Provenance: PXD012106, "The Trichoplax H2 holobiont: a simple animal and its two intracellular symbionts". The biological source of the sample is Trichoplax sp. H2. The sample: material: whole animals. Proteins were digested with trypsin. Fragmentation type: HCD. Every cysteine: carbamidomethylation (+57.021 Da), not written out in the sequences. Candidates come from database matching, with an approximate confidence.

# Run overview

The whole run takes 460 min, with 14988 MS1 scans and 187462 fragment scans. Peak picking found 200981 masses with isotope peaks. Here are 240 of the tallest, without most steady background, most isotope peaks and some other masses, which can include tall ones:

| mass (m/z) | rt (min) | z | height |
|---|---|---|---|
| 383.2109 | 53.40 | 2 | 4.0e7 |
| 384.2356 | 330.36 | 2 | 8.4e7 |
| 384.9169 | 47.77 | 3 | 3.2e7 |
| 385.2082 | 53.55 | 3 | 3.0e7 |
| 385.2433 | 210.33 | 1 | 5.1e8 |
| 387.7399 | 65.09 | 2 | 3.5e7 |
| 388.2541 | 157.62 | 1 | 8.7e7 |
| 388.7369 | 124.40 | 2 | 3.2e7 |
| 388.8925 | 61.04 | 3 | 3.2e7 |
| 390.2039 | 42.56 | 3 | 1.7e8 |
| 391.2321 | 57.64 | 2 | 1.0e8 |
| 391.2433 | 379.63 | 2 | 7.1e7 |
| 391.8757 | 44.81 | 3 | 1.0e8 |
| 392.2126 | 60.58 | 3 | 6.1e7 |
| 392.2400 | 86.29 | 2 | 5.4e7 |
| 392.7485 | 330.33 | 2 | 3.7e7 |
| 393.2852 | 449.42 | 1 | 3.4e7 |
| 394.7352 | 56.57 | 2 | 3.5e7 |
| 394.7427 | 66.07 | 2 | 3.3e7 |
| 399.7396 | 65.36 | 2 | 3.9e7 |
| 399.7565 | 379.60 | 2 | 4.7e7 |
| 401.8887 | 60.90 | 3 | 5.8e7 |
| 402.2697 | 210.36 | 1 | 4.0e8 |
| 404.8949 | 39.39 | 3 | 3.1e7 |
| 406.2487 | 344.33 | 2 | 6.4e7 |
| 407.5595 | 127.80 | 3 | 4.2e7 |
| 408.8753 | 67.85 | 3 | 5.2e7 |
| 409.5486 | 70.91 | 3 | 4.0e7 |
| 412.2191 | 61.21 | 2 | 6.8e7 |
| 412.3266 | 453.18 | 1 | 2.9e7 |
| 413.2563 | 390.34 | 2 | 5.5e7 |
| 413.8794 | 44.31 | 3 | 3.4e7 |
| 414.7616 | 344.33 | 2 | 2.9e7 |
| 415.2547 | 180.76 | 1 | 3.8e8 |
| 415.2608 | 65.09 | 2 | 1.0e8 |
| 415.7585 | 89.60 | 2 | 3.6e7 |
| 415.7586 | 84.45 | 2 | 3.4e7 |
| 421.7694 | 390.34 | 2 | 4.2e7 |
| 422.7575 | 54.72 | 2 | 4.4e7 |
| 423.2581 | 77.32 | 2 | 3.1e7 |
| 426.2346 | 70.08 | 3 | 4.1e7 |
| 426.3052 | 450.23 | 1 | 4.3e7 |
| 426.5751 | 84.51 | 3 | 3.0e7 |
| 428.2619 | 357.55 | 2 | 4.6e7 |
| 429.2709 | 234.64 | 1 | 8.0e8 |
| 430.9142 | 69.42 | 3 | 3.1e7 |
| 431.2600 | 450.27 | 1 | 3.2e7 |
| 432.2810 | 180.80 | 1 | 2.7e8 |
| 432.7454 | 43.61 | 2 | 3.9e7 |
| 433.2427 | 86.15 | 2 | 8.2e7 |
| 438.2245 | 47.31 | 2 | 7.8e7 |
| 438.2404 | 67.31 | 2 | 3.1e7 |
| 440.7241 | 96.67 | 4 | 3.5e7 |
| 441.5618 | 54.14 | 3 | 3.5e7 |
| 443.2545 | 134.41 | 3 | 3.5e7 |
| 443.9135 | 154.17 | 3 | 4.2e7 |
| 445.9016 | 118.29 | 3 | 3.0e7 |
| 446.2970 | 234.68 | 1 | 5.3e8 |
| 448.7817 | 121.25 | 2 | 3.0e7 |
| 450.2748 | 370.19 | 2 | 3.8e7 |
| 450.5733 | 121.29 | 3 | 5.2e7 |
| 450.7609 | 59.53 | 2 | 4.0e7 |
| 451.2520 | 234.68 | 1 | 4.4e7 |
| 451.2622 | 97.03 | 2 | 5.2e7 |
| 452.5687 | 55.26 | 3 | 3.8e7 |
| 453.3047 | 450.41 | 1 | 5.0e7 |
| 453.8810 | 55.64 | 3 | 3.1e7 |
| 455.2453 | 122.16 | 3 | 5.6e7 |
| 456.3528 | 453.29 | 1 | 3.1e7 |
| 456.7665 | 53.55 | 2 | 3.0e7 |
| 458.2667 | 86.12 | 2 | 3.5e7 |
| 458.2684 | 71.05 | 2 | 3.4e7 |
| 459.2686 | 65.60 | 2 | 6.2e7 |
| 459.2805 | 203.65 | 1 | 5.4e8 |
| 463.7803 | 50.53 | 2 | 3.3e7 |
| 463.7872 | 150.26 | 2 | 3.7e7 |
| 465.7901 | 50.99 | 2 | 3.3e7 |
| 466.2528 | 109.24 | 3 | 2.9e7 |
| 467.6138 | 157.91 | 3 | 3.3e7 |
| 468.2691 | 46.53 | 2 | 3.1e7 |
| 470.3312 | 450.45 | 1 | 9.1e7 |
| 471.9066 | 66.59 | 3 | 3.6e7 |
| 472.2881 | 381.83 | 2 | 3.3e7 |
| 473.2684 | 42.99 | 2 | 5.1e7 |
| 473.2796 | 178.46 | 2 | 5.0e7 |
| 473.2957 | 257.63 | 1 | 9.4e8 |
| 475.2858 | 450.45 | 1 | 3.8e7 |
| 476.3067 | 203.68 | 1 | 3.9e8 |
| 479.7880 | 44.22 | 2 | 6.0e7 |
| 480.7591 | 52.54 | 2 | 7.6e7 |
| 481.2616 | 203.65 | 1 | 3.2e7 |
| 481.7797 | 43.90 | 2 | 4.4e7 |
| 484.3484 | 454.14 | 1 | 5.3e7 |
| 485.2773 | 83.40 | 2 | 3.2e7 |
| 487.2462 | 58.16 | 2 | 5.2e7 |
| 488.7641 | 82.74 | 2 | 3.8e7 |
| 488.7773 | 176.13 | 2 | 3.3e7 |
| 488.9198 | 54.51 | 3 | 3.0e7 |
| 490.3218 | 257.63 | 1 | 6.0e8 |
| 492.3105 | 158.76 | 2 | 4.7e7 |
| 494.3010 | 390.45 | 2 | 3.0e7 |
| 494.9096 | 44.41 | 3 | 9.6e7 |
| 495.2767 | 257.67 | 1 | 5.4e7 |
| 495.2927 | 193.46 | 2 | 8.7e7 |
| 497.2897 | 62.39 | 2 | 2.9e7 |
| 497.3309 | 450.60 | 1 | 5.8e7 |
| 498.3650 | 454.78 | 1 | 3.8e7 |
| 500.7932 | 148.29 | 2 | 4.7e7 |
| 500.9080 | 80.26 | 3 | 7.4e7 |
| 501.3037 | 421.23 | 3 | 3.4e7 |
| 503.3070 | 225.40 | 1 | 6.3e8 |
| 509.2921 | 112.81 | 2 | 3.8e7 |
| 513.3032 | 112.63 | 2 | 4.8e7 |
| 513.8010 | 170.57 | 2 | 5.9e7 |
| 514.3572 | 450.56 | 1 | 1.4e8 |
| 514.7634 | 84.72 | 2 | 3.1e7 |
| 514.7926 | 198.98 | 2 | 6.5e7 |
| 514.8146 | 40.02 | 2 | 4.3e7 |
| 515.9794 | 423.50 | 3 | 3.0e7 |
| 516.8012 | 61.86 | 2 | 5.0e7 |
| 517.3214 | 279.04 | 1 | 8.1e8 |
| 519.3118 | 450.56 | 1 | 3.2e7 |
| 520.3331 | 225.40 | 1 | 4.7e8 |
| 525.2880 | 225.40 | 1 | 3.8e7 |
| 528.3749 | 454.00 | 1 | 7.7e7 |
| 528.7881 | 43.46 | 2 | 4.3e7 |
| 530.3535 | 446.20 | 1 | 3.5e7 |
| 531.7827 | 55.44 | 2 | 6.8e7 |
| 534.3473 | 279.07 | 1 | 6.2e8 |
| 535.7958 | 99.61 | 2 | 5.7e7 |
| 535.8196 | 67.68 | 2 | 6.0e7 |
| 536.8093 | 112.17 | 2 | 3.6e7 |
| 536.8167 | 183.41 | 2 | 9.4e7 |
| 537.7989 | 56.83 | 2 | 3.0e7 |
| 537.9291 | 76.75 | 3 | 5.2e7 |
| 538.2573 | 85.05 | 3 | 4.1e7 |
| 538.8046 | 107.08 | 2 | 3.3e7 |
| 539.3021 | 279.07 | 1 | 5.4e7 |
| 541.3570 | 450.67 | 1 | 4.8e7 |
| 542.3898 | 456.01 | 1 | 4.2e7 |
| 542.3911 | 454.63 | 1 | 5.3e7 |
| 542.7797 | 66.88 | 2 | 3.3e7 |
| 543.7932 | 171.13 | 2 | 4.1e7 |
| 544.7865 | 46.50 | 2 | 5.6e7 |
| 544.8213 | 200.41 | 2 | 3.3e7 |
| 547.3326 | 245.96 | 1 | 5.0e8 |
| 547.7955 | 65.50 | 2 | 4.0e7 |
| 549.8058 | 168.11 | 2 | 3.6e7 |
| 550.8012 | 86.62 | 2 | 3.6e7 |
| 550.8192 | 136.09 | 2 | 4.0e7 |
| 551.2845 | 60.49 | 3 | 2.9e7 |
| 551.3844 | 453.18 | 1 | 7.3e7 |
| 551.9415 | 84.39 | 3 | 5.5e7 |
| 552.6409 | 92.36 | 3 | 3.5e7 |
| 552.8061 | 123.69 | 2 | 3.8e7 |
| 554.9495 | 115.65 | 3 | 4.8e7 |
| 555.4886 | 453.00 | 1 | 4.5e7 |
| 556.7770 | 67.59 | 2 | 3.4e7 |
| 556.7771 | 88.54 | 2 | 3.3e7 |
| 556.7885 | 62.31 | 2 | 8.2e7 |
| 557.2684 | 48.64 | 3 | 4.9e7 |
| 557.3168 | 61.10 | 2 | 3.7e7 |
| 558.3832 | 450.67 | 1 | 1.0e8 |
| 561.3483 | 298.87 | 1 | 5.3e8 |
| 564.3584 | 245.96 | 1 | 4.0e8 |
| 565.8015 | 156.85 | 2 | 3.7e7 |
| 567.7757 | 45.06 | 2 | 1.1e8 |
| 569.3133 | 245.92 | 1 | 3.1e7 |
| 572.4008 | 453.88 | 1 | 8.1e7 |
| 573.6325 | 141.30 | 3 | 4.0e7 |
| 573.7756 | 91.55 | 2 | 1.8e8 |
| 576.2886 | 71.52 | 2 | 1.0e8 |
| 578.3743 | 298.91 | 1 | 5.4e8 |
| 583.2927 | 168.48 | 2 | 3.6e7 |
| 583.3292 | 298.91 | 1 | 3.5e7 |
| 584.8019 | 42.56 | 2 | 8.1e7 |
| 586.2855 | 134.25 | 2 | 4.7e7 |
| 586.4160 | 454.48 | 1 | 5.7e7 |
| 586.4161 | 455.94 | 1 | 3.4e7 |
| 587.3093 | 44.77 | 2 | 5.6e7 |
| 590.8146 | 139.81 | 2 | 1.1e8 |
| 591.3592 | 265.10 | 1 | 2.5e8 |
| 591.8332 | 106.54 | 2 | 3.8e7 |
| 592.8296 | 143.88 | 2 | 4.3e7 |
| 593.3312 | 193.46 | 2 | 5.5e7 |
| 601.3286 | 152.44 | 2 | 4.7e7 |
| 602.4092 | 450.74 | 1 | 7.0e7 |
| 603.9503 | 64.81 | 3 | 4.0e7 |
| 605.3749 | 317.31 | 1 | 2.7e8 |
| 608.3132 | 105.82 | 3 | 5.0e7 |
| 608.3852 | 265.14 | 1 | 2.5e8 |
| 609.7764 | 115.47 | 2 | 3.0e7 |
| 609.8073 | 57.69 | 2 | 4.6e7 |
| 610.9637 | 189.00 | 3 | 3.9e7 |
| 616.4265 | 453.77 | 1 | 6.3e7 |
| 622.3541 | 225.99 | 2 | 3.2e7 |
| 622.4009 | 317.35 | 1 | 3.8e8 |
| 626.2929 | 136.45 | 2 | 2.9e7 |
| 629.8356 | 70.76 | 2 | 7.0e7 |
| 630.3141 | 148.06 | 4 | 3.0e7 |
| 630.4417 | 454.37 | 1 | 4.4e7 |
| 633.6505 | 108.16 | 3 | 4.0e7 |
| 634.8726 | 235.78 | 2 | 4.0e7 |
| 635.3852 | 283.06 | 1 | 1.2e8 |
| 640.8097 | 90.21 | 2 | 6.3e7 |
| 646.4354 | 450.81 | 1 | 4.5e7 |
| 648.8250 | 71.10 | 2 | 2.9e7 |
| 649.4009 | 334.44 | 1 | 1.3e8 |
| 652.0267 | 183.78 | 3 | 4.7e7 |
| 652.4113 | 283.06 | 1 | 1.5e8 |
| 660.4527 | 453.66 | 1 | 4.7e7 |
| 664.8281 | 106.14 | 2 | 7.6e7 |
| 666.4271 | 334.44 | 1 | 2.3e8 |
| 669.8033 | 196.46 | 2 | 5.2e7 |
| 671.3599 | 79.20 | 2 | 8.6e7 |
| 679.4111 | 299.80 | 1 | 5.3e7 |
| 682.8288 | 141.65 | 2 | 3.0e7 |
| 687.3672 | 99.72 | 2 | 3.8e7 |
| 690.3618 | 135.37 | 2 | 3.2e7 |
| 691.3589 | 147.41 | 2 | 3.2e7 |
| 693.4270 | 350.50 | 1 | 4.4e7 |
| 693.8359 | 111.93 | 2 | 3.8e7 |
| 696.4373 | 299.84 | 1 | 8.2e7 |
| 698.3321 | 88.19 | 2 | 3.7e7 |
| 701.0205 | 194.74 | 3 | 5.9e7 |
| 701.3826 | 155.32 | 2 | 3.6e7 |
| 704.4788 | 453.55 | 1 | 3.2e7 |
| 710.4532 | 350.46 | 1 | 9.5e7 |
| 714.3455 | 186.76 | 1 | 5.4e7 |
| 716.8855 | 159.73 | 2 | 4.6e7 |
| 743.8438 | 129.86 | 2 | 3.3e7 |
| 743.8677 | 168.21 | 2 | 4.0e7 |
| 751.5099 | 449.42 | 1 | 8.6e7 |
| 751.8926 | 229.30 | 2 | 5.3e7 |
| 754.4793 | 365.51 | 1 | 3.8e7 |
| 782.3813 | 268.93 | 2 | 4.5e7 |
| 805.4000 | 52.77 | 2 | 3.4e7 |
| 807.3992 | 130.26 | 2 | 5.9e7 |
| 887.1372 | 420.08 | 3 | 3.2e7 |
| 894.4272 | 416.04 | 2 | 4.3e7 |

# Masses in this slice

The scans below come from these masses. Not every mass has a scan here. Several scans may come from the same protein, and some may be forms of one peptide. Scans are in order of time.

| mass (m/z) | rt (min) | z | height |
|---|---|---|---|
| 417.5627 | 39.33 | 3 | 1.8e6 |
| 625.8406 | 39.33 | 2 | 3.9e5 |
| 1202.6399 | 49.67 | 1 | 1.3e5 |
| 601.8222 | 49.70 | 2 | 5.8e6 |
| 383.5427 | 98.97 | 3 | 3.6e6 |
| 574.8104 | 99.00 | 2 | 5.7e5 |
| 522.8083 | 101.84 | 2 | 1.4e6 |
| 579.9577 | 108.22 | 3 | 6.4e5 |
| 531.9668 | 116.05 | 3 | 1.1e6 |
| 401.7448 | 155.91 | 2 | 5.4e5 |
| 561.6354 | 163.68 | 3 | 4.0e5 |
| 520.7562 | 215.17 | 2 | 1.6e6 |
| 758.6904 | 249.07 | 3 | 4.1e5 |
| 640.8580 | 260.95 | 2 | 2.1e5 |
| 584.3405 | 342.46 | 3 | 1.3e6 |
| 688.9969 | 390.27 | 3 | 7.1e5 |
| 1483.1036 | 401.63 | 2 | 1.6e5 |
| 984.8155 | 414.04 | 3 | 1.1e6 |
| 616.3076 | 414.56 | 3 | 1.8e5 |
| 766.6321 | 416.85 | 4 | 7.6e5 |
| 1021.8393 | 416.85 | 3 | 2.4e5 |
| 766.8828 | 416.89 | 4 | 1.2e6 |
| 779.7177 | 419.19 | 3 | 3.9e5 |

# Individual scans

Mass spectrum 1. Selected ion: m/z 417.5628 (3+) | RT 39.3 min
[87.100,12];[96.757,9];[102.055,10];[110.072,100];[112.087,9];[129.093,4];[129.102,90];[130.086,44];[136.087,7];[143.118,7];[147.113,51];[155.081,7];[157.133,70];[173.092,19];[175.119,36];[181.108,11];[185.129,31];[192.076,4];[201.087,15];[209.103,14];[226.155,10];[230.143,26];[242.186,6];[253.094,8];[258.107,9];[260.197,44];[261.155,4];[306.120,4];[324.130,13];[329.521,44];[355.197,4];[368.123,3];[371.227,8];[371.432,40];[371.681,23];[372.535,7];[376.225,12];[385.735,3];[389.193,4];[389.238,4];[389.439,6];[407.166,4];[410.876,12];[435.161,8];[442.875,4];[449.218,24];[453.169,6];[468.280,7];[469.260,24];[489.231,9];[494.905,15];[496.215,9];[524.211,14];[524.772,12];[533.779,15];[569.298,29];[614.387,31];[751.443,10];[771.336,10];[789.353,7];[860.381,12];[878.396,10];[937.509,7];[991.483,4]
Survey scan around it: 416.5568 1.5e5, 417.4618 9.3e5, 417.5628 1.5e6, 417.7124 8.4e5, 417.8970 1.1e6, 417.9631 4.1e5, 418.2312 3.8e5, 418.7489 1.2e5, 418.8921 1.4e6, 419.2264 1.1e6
Assigned peaks:
mz,ion
102.055,imm E
110.072,imm H
129.102,y(1)-H2O+
130.086,y(1)-NH3+
147.113,y(1)+
157.133,a(2)+
173.092,int AE-CO
185.129,b(2)+
201.087,int AE
226.155,int PK
242.186,y(2)-H2O+
258.107,int AEG
260.197,y(2)+
306.120,int GEH-H2O
324.130,int GEH
355.197,int PKE
371.227,y(3)-H2O+
376.225,y(6)++
389.238,y(3)+
453.169,int EGEH
468.280,int PKEI
469.260,y(8)++
524.772,y(9)-H2O++
533.779,y(9)++
569.298,y(10)++
614.387,y(5)+
751.443,y(6)+
937.509,y(8)+
991.483,b(9)+
Hits:
  IAEGEHPKEIK [firm]

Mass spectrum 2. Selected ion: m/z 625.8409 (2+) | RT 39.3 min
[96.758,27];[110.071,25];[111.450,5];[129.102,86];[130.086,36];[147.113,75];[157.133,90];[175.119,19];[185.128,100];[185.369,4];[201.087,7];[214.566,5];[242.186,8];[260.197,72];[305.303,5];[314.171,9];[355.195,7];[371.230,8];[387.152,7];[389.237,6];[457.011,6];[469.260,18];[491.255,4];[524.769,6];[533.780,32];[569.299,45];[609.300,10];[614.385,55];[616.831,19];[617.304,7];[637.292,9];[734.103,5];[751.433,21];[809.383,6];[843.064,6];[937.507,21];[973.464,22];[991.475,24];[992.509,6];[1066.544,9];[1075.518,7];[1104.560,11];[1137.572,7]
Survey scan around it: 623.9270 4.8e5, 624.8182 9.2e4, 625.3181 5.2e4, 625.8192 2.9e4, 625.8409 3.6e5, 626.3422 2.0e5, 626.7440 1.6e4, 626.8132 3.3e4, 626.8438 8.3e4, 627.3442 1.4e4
Same neutral mass as scan 1, at another charge and at about the same time. Recurring here: that scan's y(2)+, y(3)+, y(5)+, y(6)+, y(8)+, y(8)++, y(9)++ and y(10)++.
Assigned peaks:
mz,ion
110.071,imm H
129.102,y(1)-H2O+
130.086,y(1)-NH3+
147.113,y(1)+
157.133,a(2)+
185.128,b(2)+
201.087,int AE
242.186,y(2)-H2O+
260.197,y(2)+
314.171,b(3)+
355.195,int PKE
371.230,y(3)-H2O+
387.152,int AEGE
389.237,y(3)+
469.260,y(8)++
524.769,y(9)-H2O++
533.780,y(9)++
569.299,y(10)++
609.300,a(6)+
614.385,y(5)+
616.831,precursor-H2O++
637.292,b(6)+
751.433,y(6)+
937.507,y(8)+
973.464,b(9)-H2O+
991.475,b(9)+
1066.544,y(9)+
1104.560,b(10)+
1137.572,y(10)+
Hits:
  IAEGEHPKEIK [firm]

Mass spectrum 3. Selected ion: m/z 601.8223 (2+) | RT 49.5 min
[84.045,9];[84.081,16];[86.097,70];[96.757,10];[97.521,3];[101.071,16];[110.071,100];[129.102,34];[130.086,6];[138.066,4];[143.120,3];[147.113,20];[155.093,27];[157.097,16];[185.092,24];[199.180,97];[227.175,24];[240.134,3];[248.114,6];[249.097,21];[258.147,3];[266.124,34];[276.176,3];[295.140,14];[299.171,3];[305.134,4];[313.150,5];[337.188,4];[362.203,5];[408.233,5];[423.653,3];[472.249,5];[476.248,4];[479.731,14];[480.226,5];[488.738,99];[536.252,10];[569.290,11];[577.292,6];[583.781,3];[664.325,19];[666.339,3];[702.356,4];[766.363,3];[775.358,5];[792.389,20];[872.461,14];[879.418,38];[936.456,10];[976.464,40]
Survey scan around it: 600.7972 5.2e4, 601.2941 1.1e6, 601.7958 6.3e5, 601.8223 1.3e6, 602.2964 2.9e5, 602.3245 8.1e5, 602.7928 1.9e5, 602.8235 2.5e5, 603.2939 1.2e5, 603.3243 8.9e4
Assigned peaks:
mz,ion
84.045,imm Q-NH3
84.081,imm K-NH3
86.097,imm L/I
101.071,imm Q
129.102,y(1)-H2O+
130.086,y(1)-NH3+
147.113,y(1)+
157.097,int PS-CO
185.092,int PS
199.180,a(2)+
227.175,b(2)+
258.147,y(2)-NH3+
295.140,int PSQ-H2O
313.150,int PSQ
362.203,y(3)+
476.248,y(4)+
479.731,y(9)-H2O++
480.226,y(9)-NH3++
488.738,y(9)++
577.292,y(5)+
664.325,y(6)+
775.358,y(7)-NH3+
792.389,y(7)+
879.418,y(8)+
976.464,y(9)+
Hits:
  LIPSQSTNSQK [firm]

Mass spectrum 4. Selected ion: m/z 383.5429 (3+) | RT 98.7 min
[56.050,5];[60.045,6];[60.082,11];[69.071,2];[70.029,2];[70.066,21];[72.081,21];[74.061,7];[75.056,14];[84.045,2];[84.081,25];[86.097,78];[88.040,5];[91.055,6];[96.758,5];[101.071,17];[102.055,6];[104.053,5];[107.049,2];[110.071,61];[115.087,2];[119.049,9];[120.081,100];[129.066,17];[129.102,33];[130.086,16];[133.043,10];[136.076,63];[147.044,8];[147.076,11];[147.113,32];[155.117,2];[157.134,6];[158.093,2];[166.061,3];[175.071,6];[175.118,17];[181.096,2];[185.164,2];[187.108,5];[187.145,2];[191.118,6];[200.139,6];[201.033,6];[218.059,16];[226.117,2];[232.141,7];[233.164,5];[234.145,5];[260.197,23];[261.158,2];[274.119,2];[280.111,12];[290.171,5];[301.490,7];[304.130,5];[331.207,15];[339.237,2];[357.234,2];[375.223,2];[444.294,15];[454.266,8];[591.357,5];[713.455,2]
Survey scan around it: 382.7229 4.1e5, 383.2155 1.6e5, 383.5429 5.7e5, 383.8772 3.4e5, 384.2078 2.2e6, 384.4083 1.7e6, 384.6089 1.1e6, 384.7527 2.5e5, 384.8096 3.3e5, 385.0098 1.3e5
Assigned peaks:
mz,ion
70.066,imm P
74.061,y(1)++
84.081,imm K-NH3
86.097,imm L/I
88.040,imm D
101.071,a(2)+
120.081,imm F
129.066,b(2)+
129.102,y(1)-H2O+
130.086,y(1)-NH3+
133.043,imm C(cam)
147.113,y(1)+
260.197,y(2)+
339.237,int PIK
357.234,y(6)++
375.223,y(3)+
454.266,int PIKD
713.455,y(6)+
Hits:
  AGCFPIKDIK [good]

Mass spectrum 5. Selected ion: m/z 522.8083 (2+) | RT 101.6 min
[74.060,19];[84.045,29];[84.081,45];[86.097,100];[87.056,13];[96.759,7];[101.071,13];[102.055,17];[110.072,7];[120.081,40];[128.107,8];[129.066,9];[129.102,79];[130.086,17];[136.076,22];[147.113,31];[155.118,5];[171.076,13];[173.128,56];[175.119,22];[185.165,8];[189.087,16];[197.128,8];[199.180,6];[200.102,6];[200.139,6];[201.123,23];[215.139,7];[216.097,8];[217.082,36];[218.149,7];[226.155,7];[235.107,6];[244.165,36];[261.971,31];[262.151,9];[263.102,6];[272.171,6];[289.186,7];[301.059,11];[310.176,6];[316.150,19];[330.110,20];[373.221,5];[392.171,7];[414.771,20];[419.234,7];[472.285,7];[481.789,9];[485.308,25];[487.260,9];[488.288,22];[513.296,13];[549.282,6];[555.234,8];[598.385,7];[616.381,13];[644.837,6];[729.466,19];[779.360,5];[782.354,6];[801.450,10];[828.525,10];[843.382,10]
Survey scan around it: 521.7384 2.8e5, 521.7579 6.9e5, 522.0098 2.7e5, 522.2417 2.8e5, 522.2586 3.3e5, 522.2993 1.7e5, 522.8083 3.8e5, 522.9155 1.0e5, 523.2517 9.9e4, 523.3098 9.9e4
Assigned peaks:
mz,ion
74.060,a(1)+
84.081,imm K-NH3
86.097,imm L/I
120.081,imm F
129.102,y(1)-H2O+
130.086,y(1)-NH3+
147.113,y(1)+
189.087,a(2)+
217.082,b(2)+
226.155,y(2)-H2O+
244.165,y(2)+
316.150,b(3)+
373.221,y(3)-H2O+
414.771,y(7)++
472.285,y(8)++
488.288,y(4)+
616.381,y(5)+
729.466,y(6)+
801.450,b(7)+
Hits:
  TDVLKPFPK [firm]

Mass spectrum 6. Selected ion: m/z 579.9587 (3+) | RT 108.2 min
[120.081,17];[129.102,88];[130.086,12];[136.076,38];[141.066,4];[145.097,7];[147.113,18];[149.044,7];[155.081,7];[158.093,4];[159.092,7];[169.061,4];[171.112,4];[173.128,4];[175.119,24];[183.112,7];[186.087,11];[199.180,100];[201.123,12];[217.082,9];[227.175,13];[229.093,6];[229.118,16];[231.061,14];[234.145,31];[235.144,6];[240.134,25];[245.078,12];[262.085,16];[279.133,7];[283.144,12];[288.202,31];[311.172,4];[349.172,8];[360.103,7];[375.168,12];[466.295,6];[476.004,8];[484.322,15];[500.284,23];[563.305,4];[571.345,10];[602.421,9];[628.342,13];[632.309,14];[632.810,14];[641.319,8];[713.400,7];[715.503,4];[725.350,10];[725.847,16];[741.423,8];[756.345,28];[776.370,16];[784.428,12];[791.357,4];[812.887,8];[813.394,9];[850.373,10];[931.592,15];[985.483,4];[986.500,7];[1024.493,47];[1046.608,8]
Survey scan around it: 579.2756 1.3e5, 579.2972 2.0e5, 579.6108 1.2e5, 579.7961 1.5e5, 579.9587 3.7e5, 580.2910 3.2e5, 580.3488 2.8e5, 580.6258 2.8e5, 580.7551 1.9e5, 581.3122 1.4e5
Assigned peaks:
mz,ion
129.102,y(1)-H2O+
130.086,y(1)-NH3+
136.076,imm Y
147.113,y(1)+
199.180,a(2)+
227.175,b(2)+
234.145,y(2)+
349.172,y(3)+
360.103,int DDE
375.168,int PNY
563.305,y(5)+
632.309,y(11)-H2O++
632.810,y(11)-NH3++
641.319,y(11)++
756.345,y(13)++
812.887,y(14)++
813.394,y(7)+
1024.493,y(9)+
Hits:
  LIDDEKPNYSTIDSK [firm]

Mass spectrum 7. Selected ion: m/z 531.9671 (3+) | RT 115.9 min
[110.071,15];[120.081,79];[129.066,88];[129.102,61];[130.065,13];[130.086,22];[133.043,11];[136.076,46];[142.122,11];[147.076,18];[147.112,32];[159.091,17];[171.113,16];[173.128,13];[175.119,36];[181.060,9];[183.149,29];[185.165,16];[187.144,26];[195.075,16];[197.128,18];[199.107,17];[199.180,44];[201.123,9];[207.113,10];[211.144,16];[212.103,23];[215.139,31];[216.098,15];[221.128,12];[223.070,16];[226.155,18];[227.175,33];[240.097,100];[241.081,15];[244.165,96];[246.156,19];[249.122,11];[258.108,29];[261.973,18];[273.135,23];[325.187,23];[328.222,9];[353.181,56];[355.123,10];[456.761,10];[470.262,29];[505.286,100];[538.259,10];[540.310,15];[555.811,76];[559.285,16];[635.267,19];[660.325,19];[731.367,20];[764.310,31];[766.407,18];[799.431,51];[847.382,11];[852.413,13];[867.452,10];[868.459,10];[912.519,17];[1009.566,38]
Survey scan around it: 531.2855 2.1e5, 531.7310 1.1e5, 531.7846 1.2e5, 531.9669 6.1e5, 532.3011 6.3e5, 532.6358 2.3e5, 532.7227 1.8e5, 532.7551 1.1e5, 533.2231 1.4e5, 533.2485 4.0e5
Assigned peaks:
mz,ion
129.102,y(1)-H2O+
130.086,y(1)-NH3+
147.112,y(1)+
226.155,y(2)-H2O+
240.097,b(2)-H2O+
241.081,b(2)-NH3+
244.165,y(2)+
258.108,b(2)+
328.222,int LIT
353.181,b(3)-H2O+
456.761,y(8)++
470.262,y(4)+
505.286,y(9)++
540.310,int PLSNK
555.811,y(10)++
799.431,y(7)+
912.519,y(8)+
1009.566,y(9)+
Hits:
  EQLITPLSNKPEPK [firm]

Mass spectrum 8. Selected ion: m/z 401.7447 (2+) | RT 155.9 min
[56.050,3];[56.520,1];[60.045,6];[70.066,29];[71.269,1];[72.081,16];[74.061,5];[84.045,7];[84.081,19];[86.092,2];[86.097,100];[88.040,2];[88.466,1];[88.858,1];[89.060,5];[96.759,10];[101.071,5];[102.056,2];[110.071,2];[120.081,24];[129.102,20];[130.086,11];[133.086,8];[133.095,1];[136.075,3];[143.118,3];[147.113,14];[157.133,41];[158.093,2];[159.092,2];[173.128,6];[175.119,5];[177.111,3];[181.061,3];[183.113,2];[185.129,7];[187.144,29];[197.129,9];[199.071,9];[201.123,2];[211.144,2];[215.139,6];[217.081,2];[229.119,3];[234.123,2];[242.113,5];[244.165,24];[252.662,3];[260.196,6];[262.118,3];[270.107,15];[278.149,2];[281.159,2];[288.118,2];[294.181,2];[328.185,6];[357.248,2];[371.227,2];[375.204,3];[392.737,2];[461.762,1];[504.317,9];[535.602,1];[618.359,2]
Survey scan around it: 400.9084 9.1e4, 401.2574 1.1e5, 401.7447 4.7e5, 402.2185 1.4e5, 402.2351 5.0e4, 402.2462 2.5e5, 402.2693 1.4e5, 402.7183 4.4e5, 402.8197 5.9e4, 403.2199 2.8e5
Assigned peaks:
mz,ion
70.066,imm P
84.081,imm K-NH3
86.097,imm L/I
120.081,imm F
129.102,y(1)-H2O+
130.086,y(1)-NH3+
147.113,y(1)+
157.133,a(2)+
185.129,b(2)+
211.144,int LP
234.123,int NF-CO
244.165,y(2)+
252.662,y(4)++
262.118,int NF
281.159,b(3)-H2O+
357.248,y(3)+
375.204,int LNF
392.737,precursor-H2O++
504.317,y(4)+
618.359,y(5)+
Hits:
  ALNFLPK [firm]

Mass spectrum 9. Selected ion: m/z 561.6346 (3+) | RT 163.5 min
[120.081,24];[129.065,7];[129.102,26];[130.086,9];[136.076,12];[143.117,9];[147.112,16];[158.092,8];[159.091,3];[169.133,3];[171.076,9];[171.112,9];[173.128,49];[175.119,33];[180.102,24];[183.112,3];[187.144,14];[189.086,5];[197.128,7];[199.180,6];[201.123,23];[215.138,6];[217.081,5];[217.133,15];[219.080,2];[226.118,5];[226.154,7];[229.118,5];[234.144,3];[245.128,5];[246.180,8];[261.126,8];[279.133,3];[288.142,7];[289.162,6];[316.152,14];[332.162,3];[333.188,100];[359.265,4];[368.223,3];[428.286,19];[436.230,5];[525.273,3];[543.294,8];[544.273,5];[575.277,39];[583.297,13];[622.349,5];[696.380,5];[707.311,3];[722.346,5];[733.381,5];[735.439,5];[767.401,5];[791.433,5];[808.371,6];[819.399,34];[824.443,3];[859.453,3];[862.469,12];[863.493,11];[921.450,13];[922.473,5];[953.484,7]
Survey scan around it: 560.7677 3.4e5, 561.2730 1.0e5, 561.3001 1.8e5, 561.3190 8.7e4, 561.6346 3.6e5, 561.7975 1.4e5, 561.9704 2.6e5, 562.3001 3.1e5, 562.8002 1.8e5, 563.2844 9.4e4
Assigned peaks:
mz,ion
120.081,imm F
158.092,y(1)-NH3+
175.119,y(1)+
279.133,y(5)-H2O++
288.142,y(5)++
332.162,int FPS
368.223,b(7)++
575.277,y(5)+
622.349,b(6)+
722.346,y(6)+
735.439,b(7)+
819.399,y(7)+
863.493,b(8)+
Hits:
  LPKPADLQPFPSSER as its M+1 isotope [good]

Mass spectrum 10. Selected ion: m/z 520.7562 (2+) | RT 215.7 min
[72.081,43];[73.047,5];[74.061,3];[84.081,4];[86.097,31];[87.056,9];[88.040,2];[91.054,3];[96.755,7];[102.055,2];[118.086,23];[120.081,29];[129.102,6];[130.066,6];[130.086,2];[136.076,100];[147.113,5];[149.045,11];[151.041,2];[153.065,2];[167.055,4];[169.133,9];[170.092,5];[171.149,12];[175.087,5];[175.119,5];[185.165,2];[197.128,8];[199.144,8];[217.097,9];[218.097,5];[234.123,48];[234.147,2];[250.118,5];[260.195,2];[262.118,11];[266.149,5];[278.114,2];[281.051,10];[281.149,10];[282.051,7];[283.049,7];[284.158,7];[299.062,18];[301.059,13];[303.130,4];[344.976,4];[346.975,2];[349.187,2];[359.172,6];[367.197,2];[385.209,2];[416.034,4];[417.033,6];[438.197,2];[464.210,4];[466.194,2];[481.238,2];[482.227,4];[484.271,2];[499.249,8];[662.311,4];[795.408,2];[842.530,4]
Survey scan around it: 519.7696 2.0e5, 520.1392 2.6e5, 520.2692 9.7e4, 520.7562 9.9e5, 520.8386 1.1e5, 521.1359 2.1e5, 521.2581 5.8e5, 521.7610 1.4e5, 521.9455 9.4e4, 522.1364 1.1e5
Assigned peaks: no assignments
Hits: no reliable match

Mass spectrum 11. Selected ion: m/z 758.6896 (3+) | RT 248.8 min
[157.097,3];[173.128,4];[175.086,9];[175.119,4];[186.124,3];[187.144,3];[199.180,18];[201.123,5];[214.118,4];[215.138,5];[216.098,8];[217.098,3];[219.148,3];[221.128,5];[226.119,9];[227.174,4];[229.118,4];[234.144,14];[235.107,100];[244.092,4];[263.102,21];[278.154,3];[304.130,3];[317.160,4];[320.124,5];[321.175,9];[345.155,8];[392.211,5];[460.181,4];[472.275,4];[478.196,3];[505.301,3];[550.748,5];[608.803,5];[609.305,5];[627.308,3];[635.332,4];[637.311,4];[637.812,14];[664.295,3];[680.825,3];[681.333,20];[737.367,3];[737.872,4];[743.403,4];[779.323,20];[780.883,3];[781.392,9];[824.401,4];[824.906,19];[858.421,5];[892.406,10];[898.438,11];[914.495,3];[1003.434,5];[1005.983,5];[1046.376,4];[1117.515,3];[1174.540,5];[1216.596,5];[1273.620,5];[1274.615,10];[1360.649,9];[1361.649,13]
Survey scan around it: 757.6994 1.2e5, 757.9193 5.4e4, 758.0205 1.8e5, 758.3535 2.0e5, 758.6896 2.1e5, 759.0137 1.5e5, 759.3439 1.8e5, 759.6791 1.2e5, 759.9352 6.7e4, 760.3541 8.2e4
Assigned peaks: no assignments
Hits: unidentified
Several fragments fit a peptide of similar m/z: VGNPFDDIDQGPQIDEEQMK, 3+, precursor 759.01. Ions: b(2)+ 157.097, y(2)+ 278.154, y(5)+ 664.295, y(6)+ 779.323, y(7)+ 892.406, y(9)+ 1117.515, y(10)+ 1174.540

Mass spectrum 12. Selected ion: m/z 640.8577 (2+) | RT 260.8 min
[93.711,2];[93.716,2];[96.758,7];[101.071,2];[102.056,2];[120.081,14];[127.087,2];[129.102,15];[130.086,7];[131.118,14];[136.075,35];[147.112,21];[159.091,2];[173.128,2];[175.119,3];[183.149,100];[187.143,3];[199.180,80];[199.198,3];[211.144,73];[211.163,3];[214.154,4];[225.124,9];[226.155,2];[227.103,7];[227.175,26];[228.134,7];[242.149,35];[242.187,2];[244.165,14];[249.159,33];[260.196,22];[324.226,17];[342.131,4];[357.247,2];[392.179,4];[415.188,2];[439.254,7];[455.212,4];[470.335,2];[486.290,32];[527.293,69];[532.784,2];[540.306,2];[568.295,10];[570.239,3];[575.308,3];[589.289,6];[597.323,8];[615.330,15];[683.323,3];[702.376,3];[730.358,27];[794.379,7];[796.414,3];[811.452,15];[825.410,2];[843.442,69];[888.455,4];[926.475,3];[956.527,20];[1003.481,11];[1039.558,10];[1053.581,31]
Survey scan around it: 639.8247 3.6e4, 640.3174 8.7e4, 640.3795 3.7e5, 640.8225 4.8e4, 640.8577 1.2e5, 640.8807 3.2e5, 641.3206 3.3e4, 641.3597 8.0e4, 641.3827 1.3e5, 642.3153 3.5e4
Assigned peaks:
mz,ion
101.071,imm Q
102.056,imm E
129.102,y(1)-H2O+
130.086,y(1)-NH3+
147.112,y(1)+
214.154,a(2)+
225.124,b(2)-NH3+
226.155,y(2)-H2O+
242.149,b(2)+
244.165,y(2)+
357.247,y(3)+
470.335,y(4)+
575.308,y(10)-H2O++
811.452,y(7)+
926.475,y(8)+
1039.558,y(9)+
Hits:
  IQIDPDELLPK [good]
Another precursor seems to contribute: IIPLLDEPELK, 2+, precursor 640.38. Ions: b(2)+ 227.175, y(2)+ 260.196, b(3)+ 324.226, y(4)+ 486.290, y(5)+ 615.330, y(6)+ 730.358, y(7)+ 843.442, y(8)+ 956.527, y(9)+ 1053.581

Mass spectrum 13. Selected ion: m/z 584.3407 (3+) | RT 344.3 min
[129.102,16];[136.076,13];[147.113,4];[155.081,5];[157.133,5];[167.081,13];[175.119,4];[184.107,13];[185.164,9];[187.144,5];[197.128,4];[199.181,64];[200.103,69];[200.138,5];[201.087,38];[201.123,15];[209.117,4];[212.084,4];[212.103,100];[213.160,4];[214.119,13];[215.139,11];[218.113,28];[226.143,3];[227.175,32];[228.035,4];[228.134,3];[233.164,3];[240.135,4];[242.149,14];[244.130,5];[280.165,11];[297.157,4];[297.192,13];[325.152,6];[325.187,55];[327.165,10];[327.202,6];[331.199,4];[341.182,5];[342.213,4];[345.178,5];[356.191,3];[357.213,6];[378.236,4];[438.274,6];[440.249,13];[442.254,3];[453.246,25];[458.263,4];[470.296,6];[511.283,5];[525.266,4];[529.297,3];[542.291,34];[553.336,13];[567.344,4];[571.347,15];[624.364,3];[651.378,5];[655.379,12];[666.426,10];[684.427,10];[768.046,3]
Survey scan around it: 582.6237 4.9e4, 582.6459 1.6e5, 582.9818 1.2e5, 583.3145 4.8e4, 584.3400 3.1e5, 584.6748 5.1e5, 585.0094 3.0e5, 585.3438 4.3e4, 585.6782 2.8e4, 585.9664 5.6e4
Assigned peaks: no assignments
Hits: unidentified

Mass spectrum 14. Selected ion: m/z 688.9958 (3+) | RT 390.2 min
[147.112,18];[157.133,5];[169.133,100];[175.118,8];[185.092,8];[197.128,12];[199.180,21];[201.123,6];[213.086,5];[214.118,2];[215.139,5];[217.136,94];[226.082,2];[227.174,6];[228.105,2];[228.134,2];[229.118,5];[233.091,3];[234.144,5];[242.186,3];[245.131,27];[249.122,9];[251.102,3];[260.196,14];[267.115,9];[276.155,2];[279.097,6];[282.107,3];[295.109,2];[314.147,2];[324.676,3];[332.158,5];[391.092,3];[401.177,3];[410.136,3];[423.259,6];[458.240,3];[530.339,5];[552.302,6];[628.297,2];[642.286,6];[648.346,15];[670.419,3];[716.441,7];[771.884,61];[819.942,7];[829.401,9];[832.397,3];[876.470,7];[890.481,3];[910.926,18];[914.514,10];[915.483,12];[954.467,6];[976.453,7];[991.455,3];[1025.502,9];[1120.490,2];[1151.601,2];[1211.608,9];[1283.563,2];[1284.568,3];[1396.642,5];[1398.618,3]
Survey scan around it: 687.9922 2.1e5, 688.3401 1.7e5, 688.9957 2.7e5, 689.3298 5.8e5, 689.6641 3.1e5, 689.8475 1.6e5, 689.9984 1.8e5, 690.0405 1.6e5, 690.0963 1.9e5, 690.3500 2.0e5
Assigned peaks:
mz,ion
147.112,y(1)+
185.092,int PS
213.086,int DP
217.136,a(2)+
242.186,y(2)-H2O+
245.131,b(2)+
251.102,int YD-CO
260.196,y(2)+
267.115,int MY-CO
279.097,int YD
295.109,int MY
314.147,int PSF-H2O
332.158,int PSF
401.177,int RDE
410.136,int MYD
423.259,y(3)+
552.302,y(4)+
771.884,y(13)++
829.401,y(14)++
910.926,y(15)++
954.467,y(7)+
976.453,y(16)++
1025.502,y(8)+
1211.608,y(10)+
Hits:
  IMYDPSFSVAMRDEYLK [firm]

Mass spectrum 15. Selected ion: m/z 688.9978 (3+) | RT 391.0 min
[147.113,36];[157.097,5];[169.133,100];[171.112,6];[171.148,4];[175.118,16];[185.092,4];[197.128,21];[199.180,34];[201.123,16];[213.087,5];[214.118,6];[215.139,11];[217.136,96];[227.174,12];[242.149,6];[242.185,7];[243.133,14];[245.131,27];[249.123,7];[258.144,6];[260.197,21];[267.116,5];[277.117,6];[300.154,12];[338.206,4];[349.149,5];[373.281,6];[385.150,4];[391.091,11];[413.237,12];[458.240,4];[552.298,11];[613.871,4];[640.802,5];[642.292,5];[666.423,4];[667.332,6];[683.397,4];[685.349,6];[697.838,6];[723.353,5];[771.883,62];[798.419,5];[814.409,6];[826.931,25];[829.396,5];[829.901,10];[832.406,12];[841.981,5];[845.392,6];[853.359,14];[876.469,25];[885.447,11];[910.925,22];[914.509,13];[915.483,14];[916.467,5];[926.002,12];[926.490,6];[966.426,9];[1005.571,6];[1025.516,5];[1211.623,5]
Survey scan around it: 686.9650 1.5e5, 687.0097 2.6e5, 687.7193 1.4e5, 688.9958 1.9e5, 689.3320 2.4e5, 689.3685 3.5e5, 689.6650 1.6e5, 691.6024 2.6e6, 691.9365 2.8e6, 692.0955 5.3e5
Same precursor as scan 14. Recurring here: scan 14's y(1)+, y(2)+, y(4)+, y(8)+, y(10)+, y(13)++, y(14)++ and y(15)++.
Assigned peaks:
mz,ion
147.113,y(1)+
217.136,a(2)+
242.185,y(2)-H2O+
245.131,b(2)+
258.144,int SVA
260.197,y(2)+
552.298,y(4)+
667.332,y(5)+
723.353,y(12)++
771.883,y(13)++
829.396,y(14)++
829.901,y(14)++ isotope
910.925,y(15)++
1025.516,y(8)+
1211.623,y(10)+
Hits:
  IMYDPSFSVAMRDEYLK [firm]

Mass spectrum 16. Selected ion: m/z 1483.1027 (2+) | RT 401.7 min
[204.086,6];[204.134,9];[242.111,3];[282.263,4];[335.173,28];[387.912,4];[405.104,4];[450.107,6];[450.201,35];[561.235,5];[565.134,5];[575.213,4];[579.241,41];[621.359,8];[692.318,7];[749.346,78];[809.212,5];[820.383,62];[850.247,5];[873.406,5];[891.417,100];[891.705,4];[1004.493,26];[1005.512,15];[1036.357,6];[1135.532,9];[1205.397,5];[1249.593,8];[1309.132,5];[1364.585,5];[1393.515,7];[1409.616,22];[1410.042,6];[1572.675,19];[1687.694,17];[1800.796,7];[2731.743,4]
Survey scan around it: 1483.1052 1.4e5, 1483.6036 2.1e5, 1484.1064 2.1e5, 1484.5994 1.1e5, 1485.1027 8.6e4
Assigned peaks:
mz,ion
204.134,y(2)+
335.173,y(3)+
405.104,int DCE
450.107,int CEC
450.201,y(4)+
561.235,y(5)-H2O+
565.134,int DCEC
579.241,y(5)+
692.318,y(6)+
749.346,y(7)+
820.383,y(8)+
873.406,y(9)-H2O+
891.417,y(9)+
1004.493,y(10)+
1036.357,b(9)+
1135.532,y(11)+
1249.593,y(12)+
1393.515,b(12)+
1409.616,y(13)+
1572.675,y(14)+
1687.694,y(15)+
1800.796,y(16)+
Hits:
  SVGLDCECDELDYCNMIAAGIEDMGK [firm]

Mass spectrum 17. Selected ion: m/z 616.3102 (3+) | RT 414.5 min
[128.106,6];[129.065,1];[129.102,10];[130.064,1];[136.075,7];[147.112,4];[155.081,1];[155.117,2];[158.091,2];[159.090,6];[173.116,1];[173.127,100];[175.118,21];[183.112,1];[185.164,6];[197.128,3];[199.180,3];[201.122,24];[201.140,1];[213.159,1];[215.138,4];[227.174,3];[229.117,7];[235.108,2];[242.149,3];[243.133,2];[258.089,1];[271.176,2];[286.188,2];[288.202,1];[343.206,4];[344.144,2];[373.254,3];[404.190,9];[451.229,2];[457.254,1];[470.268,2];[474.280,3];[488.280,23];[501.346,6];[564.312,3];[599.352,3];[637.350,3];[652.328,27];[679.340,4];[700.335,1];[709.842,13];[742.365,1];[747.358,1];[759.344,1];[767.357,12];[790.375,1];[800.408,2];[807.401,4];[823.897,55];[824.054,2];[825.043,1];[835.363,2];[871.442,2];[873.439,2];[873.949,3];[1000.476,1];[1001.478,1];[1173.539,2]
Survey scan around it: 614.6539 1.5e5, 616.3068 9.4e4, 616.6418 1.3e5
Assigned peaks:
mz,ion
136.075,imm Y
158.091,y(1)-NH3+
159.090,imm W
173.127,a(2)+
175.118,y(1)+
183.112,b(2)-H2O+
185.164,int VL-CO
201.122,b(2)+
213.159,int VL
229.117,int LD
235.108,int AY
271.176,y(2)-NH3+
288.202,y(2)+
344.144,int LDD
457.254,y(3)-NH3+
474.280,y(3)+
652.328,y(9)++
709.842,y(10)++
767.357,y(11)++
800.408,y(5)+
823.897,y(12)++
871.442,y(6)+
873.439,y(13)++
1000.476,y(7)+
1001.478,y(7)+ isotope
Hits:
  TVLDDFREAYYWLR [firm]

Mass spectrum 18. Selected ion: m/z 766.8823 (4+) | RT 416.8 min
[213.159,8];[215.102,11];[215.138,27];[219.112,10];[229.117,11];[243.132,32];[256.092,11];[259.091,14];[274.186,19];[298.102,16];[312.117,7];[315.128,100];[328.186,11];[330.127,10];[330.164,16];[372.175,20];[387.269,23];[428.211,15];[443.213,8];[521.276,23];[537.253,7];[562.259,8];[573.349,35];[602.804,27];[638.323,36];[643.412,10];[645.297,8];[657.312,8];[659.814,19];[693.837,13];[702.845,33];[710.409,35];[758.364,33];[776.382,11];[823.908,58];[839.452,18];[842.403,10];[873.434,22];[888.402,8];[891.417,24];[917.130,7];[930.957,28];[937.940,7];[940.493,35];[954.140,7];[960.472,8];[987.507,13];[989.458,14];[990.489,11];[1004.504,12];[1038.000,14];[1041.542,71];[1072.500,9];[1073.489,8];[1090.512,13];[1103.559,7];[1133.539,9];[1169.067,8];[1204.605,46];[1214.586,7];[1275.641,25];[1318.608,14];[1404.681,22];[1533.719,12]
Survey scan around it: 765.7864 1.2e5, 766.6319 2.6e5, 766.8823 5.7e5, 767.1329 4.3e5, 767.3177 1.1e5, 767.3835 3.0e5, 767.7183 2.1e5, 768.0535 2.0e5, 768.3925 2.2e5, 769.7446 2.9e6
Assigned peaks:
mz,ion
213.159,int VL
215.102,int DV
215.138,int TL
229.117,int LD
243.132,int EI
259.091,int EE
274.186,y(2)+
298.102,b(3)-NH3+
312.117,int EEA-H2O
315.128,b(3)+
328.186,int LDV
330.127,int EEA
330.164,int TLD
372.175,int LEE
387.269,y(3)+
428.211,b(4)+
443.213,int LEEA
521.276,y(8)++
537.253,b(10)-NH3++
573.349,y(4)+
602.804,y(9)++
638.323,y(10)++
659.814,b(12)++
693.837,y(11)-H2O++
702.845,y(11)++
710.409,y(5)+
758.364,y(12)-H2O++
823.908,y(13)++
839.452,y(6)+
842.403,b(8)+
873.434,y(14)++
917.130,y(23)+++
930.957,y(15)++
940.493,y(7)+
987.507,y(16)++
989.458,b(9)+
1041.542,y(8)+
1072.500,b(10)-H2O+
1073.489,b(10)-NH3+
1090.512,b(10)+
1169.067,y(19)++
1204.605,y(9)+
1275.641,y(10)+
1318.608,b(12)+
1404.681,y(11)+
1533.719,y(12)+
Hits:
  NAEIGNKDFTLDVLEEAYTTEHWLVR as its M+1 isotope [firm]

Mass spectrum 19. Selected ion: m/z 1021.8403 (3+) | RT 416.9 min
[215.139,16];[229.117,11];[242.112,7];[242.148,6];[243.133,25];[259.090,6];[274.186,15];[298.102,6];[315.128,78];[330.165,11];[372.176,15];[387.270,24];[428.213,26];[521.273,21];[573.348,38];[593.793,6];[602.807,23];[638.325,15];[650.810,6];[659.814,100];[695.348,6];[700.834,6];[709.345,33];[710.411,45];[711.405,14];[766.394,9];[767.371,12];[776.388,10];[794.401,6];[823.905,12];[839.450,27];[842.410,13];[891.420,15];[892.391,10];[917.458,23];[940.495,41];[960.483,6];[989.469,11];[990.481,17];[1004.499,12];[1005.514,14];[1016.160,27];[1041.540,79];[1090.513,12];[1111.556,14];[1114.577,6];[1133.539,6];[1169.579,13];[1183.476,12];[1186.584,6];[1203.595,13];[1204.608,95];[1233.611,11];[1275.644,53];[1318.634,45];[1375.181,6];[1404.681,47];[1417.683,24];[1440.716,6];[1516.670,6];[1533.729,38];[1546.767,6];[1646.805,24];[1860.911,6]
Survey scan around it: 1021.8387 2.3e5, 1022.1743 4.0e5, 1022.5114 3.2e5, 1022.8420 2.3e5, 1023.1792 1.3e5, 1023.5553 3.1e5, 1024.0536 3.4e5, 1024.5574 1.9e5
Assigned peaks:
mz,ion
215.139,int TL
229.117,int LD
243.133,int EI
259.090,int EE
274.186,y(2)+
298.102,b(3)-NH3+
315.128,b(3)+
330.165,int TLD
372.176,int LEE
387.270,y(3)+
428.213,b(4)+
521.273,y(8)++
573.348,y(4)+
593.793,b(11)-NH3++
602.807,y(9)++
638.325,y(10)++
650.810,b(12)-H2O++
659.814,b(12)++
700.834,b(13)-NH3++
709.345,b(13)++
710.411,y(5)+
767.371,y(12)++
823.905,y(13)++
839.450,y(6)+
940.495,y(7)+
989.469,b(9)+
1016.160,precursor-NH3+++
1041.540,y(8)+
1090.513,b(10)+
1111.556,y(18)++
1203.595,b(11)+
1204.608,y(9)+
1275.644,y(10)+
1318.634,b(12)+
1375.181,y(23)++
1404.681,y(11)+
1417.683,b(13)+
1533.729,y(12)+
1646.805,y(13)+
1860.911,y(15)+
Hits:
  NAEIGNKDFTLDVLEEAYTTEHWLVR [firm]

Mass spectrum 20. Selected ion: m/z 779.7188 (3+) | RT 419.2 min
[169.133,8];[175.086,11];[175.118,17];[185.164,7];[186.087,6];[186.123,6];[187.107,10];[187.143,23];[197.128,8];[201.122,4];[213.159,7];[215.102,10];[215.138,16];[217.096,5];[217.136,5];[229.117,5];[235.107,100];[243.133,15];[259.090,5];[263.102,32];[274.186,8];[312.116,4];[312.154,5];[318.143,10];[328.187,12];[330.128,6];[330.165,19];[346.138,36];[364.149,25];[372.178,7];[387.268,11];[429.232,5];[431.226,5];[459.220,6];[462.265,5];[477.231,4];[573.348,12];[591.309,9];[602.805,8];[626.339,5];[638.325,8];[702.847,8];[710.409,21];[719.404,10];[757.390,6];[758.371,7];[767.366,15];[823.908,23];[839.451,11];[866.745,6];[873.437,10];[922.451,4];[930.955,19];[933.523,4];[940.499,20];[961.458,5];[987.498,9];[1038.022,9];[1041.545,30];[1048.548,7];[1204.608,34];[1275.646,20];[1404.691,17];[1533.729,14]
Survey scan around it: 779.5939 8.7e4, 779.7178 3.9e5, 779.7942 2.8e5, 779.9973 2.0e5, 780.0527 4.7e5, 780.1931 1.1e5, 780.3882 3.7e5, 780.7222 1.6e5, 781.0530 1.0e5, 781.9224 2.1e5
Against scan 19, this peptide measures about 726.36 Da lighter. The peaks in common include scan 19's y(9)+, y(9)++, y(10)+, y(10)++, y(11)+, y(12)+, y(12)++ and y(13)++. Shifted by that mass: that scan's b(9)+ to 263.102 (b(2)+ here), b(10)+ to 364.149 (b(3)+ here), b(11)+ to 477.231 (b(4)+ here).
Assigned peaks:
mz,ion
175.118,y(1)+
185.164,int VL-CO
187.107,int DV-CO
187.143,int TL-CO
197.128,int TL-H2O
201.122,int LD-CO
213.159,int VL
215.102,int DV
215.138,int TL
229.117,int LD
235.107,a(2)+
243.133,int LE
259.090,int EE
263.102,b(2)+
274.186,y(2)+
312.116,int EEA-H2O
312.154,int TLD-H2O
328.187,int LDV
330.128,int EEA
330.165,int TLD
346.138,b(3)-H2O+
364.149,b(3)+
372.178,int LEE
387.268,y(3)+
429.232,int TLDV
459.220,b(4)-H2O+
477.231,b(4)+
573.348,y(4)+
602.805,y(9)++
638.325,y(10)++
702.847,y(11)++
710.409,y(5)+
758.371,y(12)-H2O++
767.366,y(12)++
823.908,y(13)++
839.451,y(6)+
873.437,y(14)++
922.451,y(15)-NH3++
930.955,y(15)++
940.499,y(7)+
987.498,y(16)++
1038.022,y(17)++
1041.545,y(8)+
1204.608,y(9)+
1275.646,y(10)+
1404.691,y(11)+
1533.729,y(12)+
Hits:
  DFTLDVLEEAYTTEHWLVR [firm]

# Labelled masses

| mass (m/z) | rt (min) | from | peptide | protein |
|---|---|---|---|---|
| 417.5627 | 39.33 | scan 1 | IAEGEHPKEIK | dolichyl-diphosphooligosaccharide--protein glycotransferase (B3S8Q7) |
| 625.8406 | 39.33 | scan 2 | IAEGEHPKEIK | dolichyl-diphosphooligosaccharide--protein glycotransferase (B3S8Q7) |
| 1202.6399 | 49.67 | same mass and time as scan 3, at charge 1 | LIPSQSTNSQK | GST C-terminal domain-containing protein (B3S5C4) |
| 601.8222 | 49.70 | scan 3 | LIPSQSTNSQK | GST C-terminal domain-containing protein (B3S5C4) |
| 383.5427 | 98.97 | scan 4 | AGCFPIKDIK | GST C-terminal domain-containing protein (B3S5C4) |
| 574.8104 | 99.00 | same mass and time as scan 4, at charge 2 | AGCFPIKDIK | GST C-terminal domain-containing protein (B3S5C4) |
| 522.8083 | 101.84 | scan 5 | TDVLKPFPK | GST C-terminal domain-containing protein (B3S5C4) |
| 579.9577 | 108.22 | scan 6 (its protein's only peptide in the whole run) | LIDDEKPNYSTIDSK | Amino acid transporter transmembrane domain-containing protein (B3S2K9) (rests on one peptide) |
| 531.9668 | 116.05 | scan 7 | EQLITPLSNKPEPK | BOP1 N-terminal domain-containing protein (B3RPK2) |
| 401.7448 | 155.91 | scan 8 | ALNFLPK | BOP1 N-terminal domain-containing protein (B3RPK2) |
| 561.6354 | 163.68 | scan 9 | LPKPADLQPFPSSER as its M+1 isotope | BOP1 N-terminal domain-containing protein (B3RPK2) |
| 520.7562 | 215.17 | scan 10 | unknown | - |
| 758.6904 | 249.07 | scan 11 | unknown | - |
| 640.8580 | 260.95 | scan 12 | IQIDPDELLPK | BOP1 N-terminal domain-containing protein (B3RPK2) |
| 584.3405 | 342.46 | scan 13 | unknown | - |
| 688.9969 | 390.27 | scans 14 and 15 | IMYDPSFSVAMRDEYLK | GST C-terminal domain-containing protein (B3S5C4) |
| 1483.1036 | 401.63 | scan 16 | SVGLDCECDELDYCNMIAAGIEDMGK | GST C-terminal domain-containing protein (B3S5C4) |
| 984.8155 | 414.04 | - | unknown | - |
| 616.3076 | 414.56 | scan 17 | TVLDDFREAYYWLR | dolichyl-diphosphooligosaccharide--protein glycotransferase (B3S8Q7) |
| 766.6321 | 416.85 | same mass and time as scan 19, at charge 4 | NAEIGNKDFTLDVLEEAYTTEHWLVR | dolichyl-diphosphooligosaccharide--protein glycotransferase (B3S8Q7) |
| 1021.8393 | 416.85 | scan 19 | NAEIGNKDFTLDVLEEAYTTEHWLVR | dolichyl-diphosphooligosaccharide--protein glycotransferase (B3S8Q7) |
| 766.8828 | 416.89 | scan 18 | NAEIGNKDFTLDVLEEAYTTEHWLVR as its M+1 isotope | dolichyl-diphosphooligosaccharide--protein glycotransferase (B3S8Q7) |
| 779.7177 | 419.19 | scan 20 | DFTLDVLEEAYTTEHWLVR | dolichyl-diphosphooligosaccharide--protein glycotransferase (B3S8Q7) |

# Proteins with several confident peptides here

- Scans 1, 2, 17, 18, 19 and 20: 4 peptides of dolichyl-diphosphooligosaccharide--protein glycotransferase (TRIADDRAFT_31147, B3S8Q7, Trichoplax adhaerens). These scans cover residues 518-531, 620-630 and 682-707 of its 773 residues.
- Scans 3, 4, 5, 14, 15 and 16: 5 peptides of GST C-terminal domain-containing protein (TRIADDRAFT_64179, B3S5C4, Trichoplax adhaerens). These scans cover residues 38-47, 110-135, 140-156, 169-179 and 221-229 of its 263 residues.
- Scans 7, 8, 9 and 12: 4 peptides of BOP1 N-terminal domain-containing protein (TRIADDRAFT_20780, B3RPK2, Trichoplax adhaerens). These scans cover residues 97-110, 204-210 and 246-271 of its 612 residues.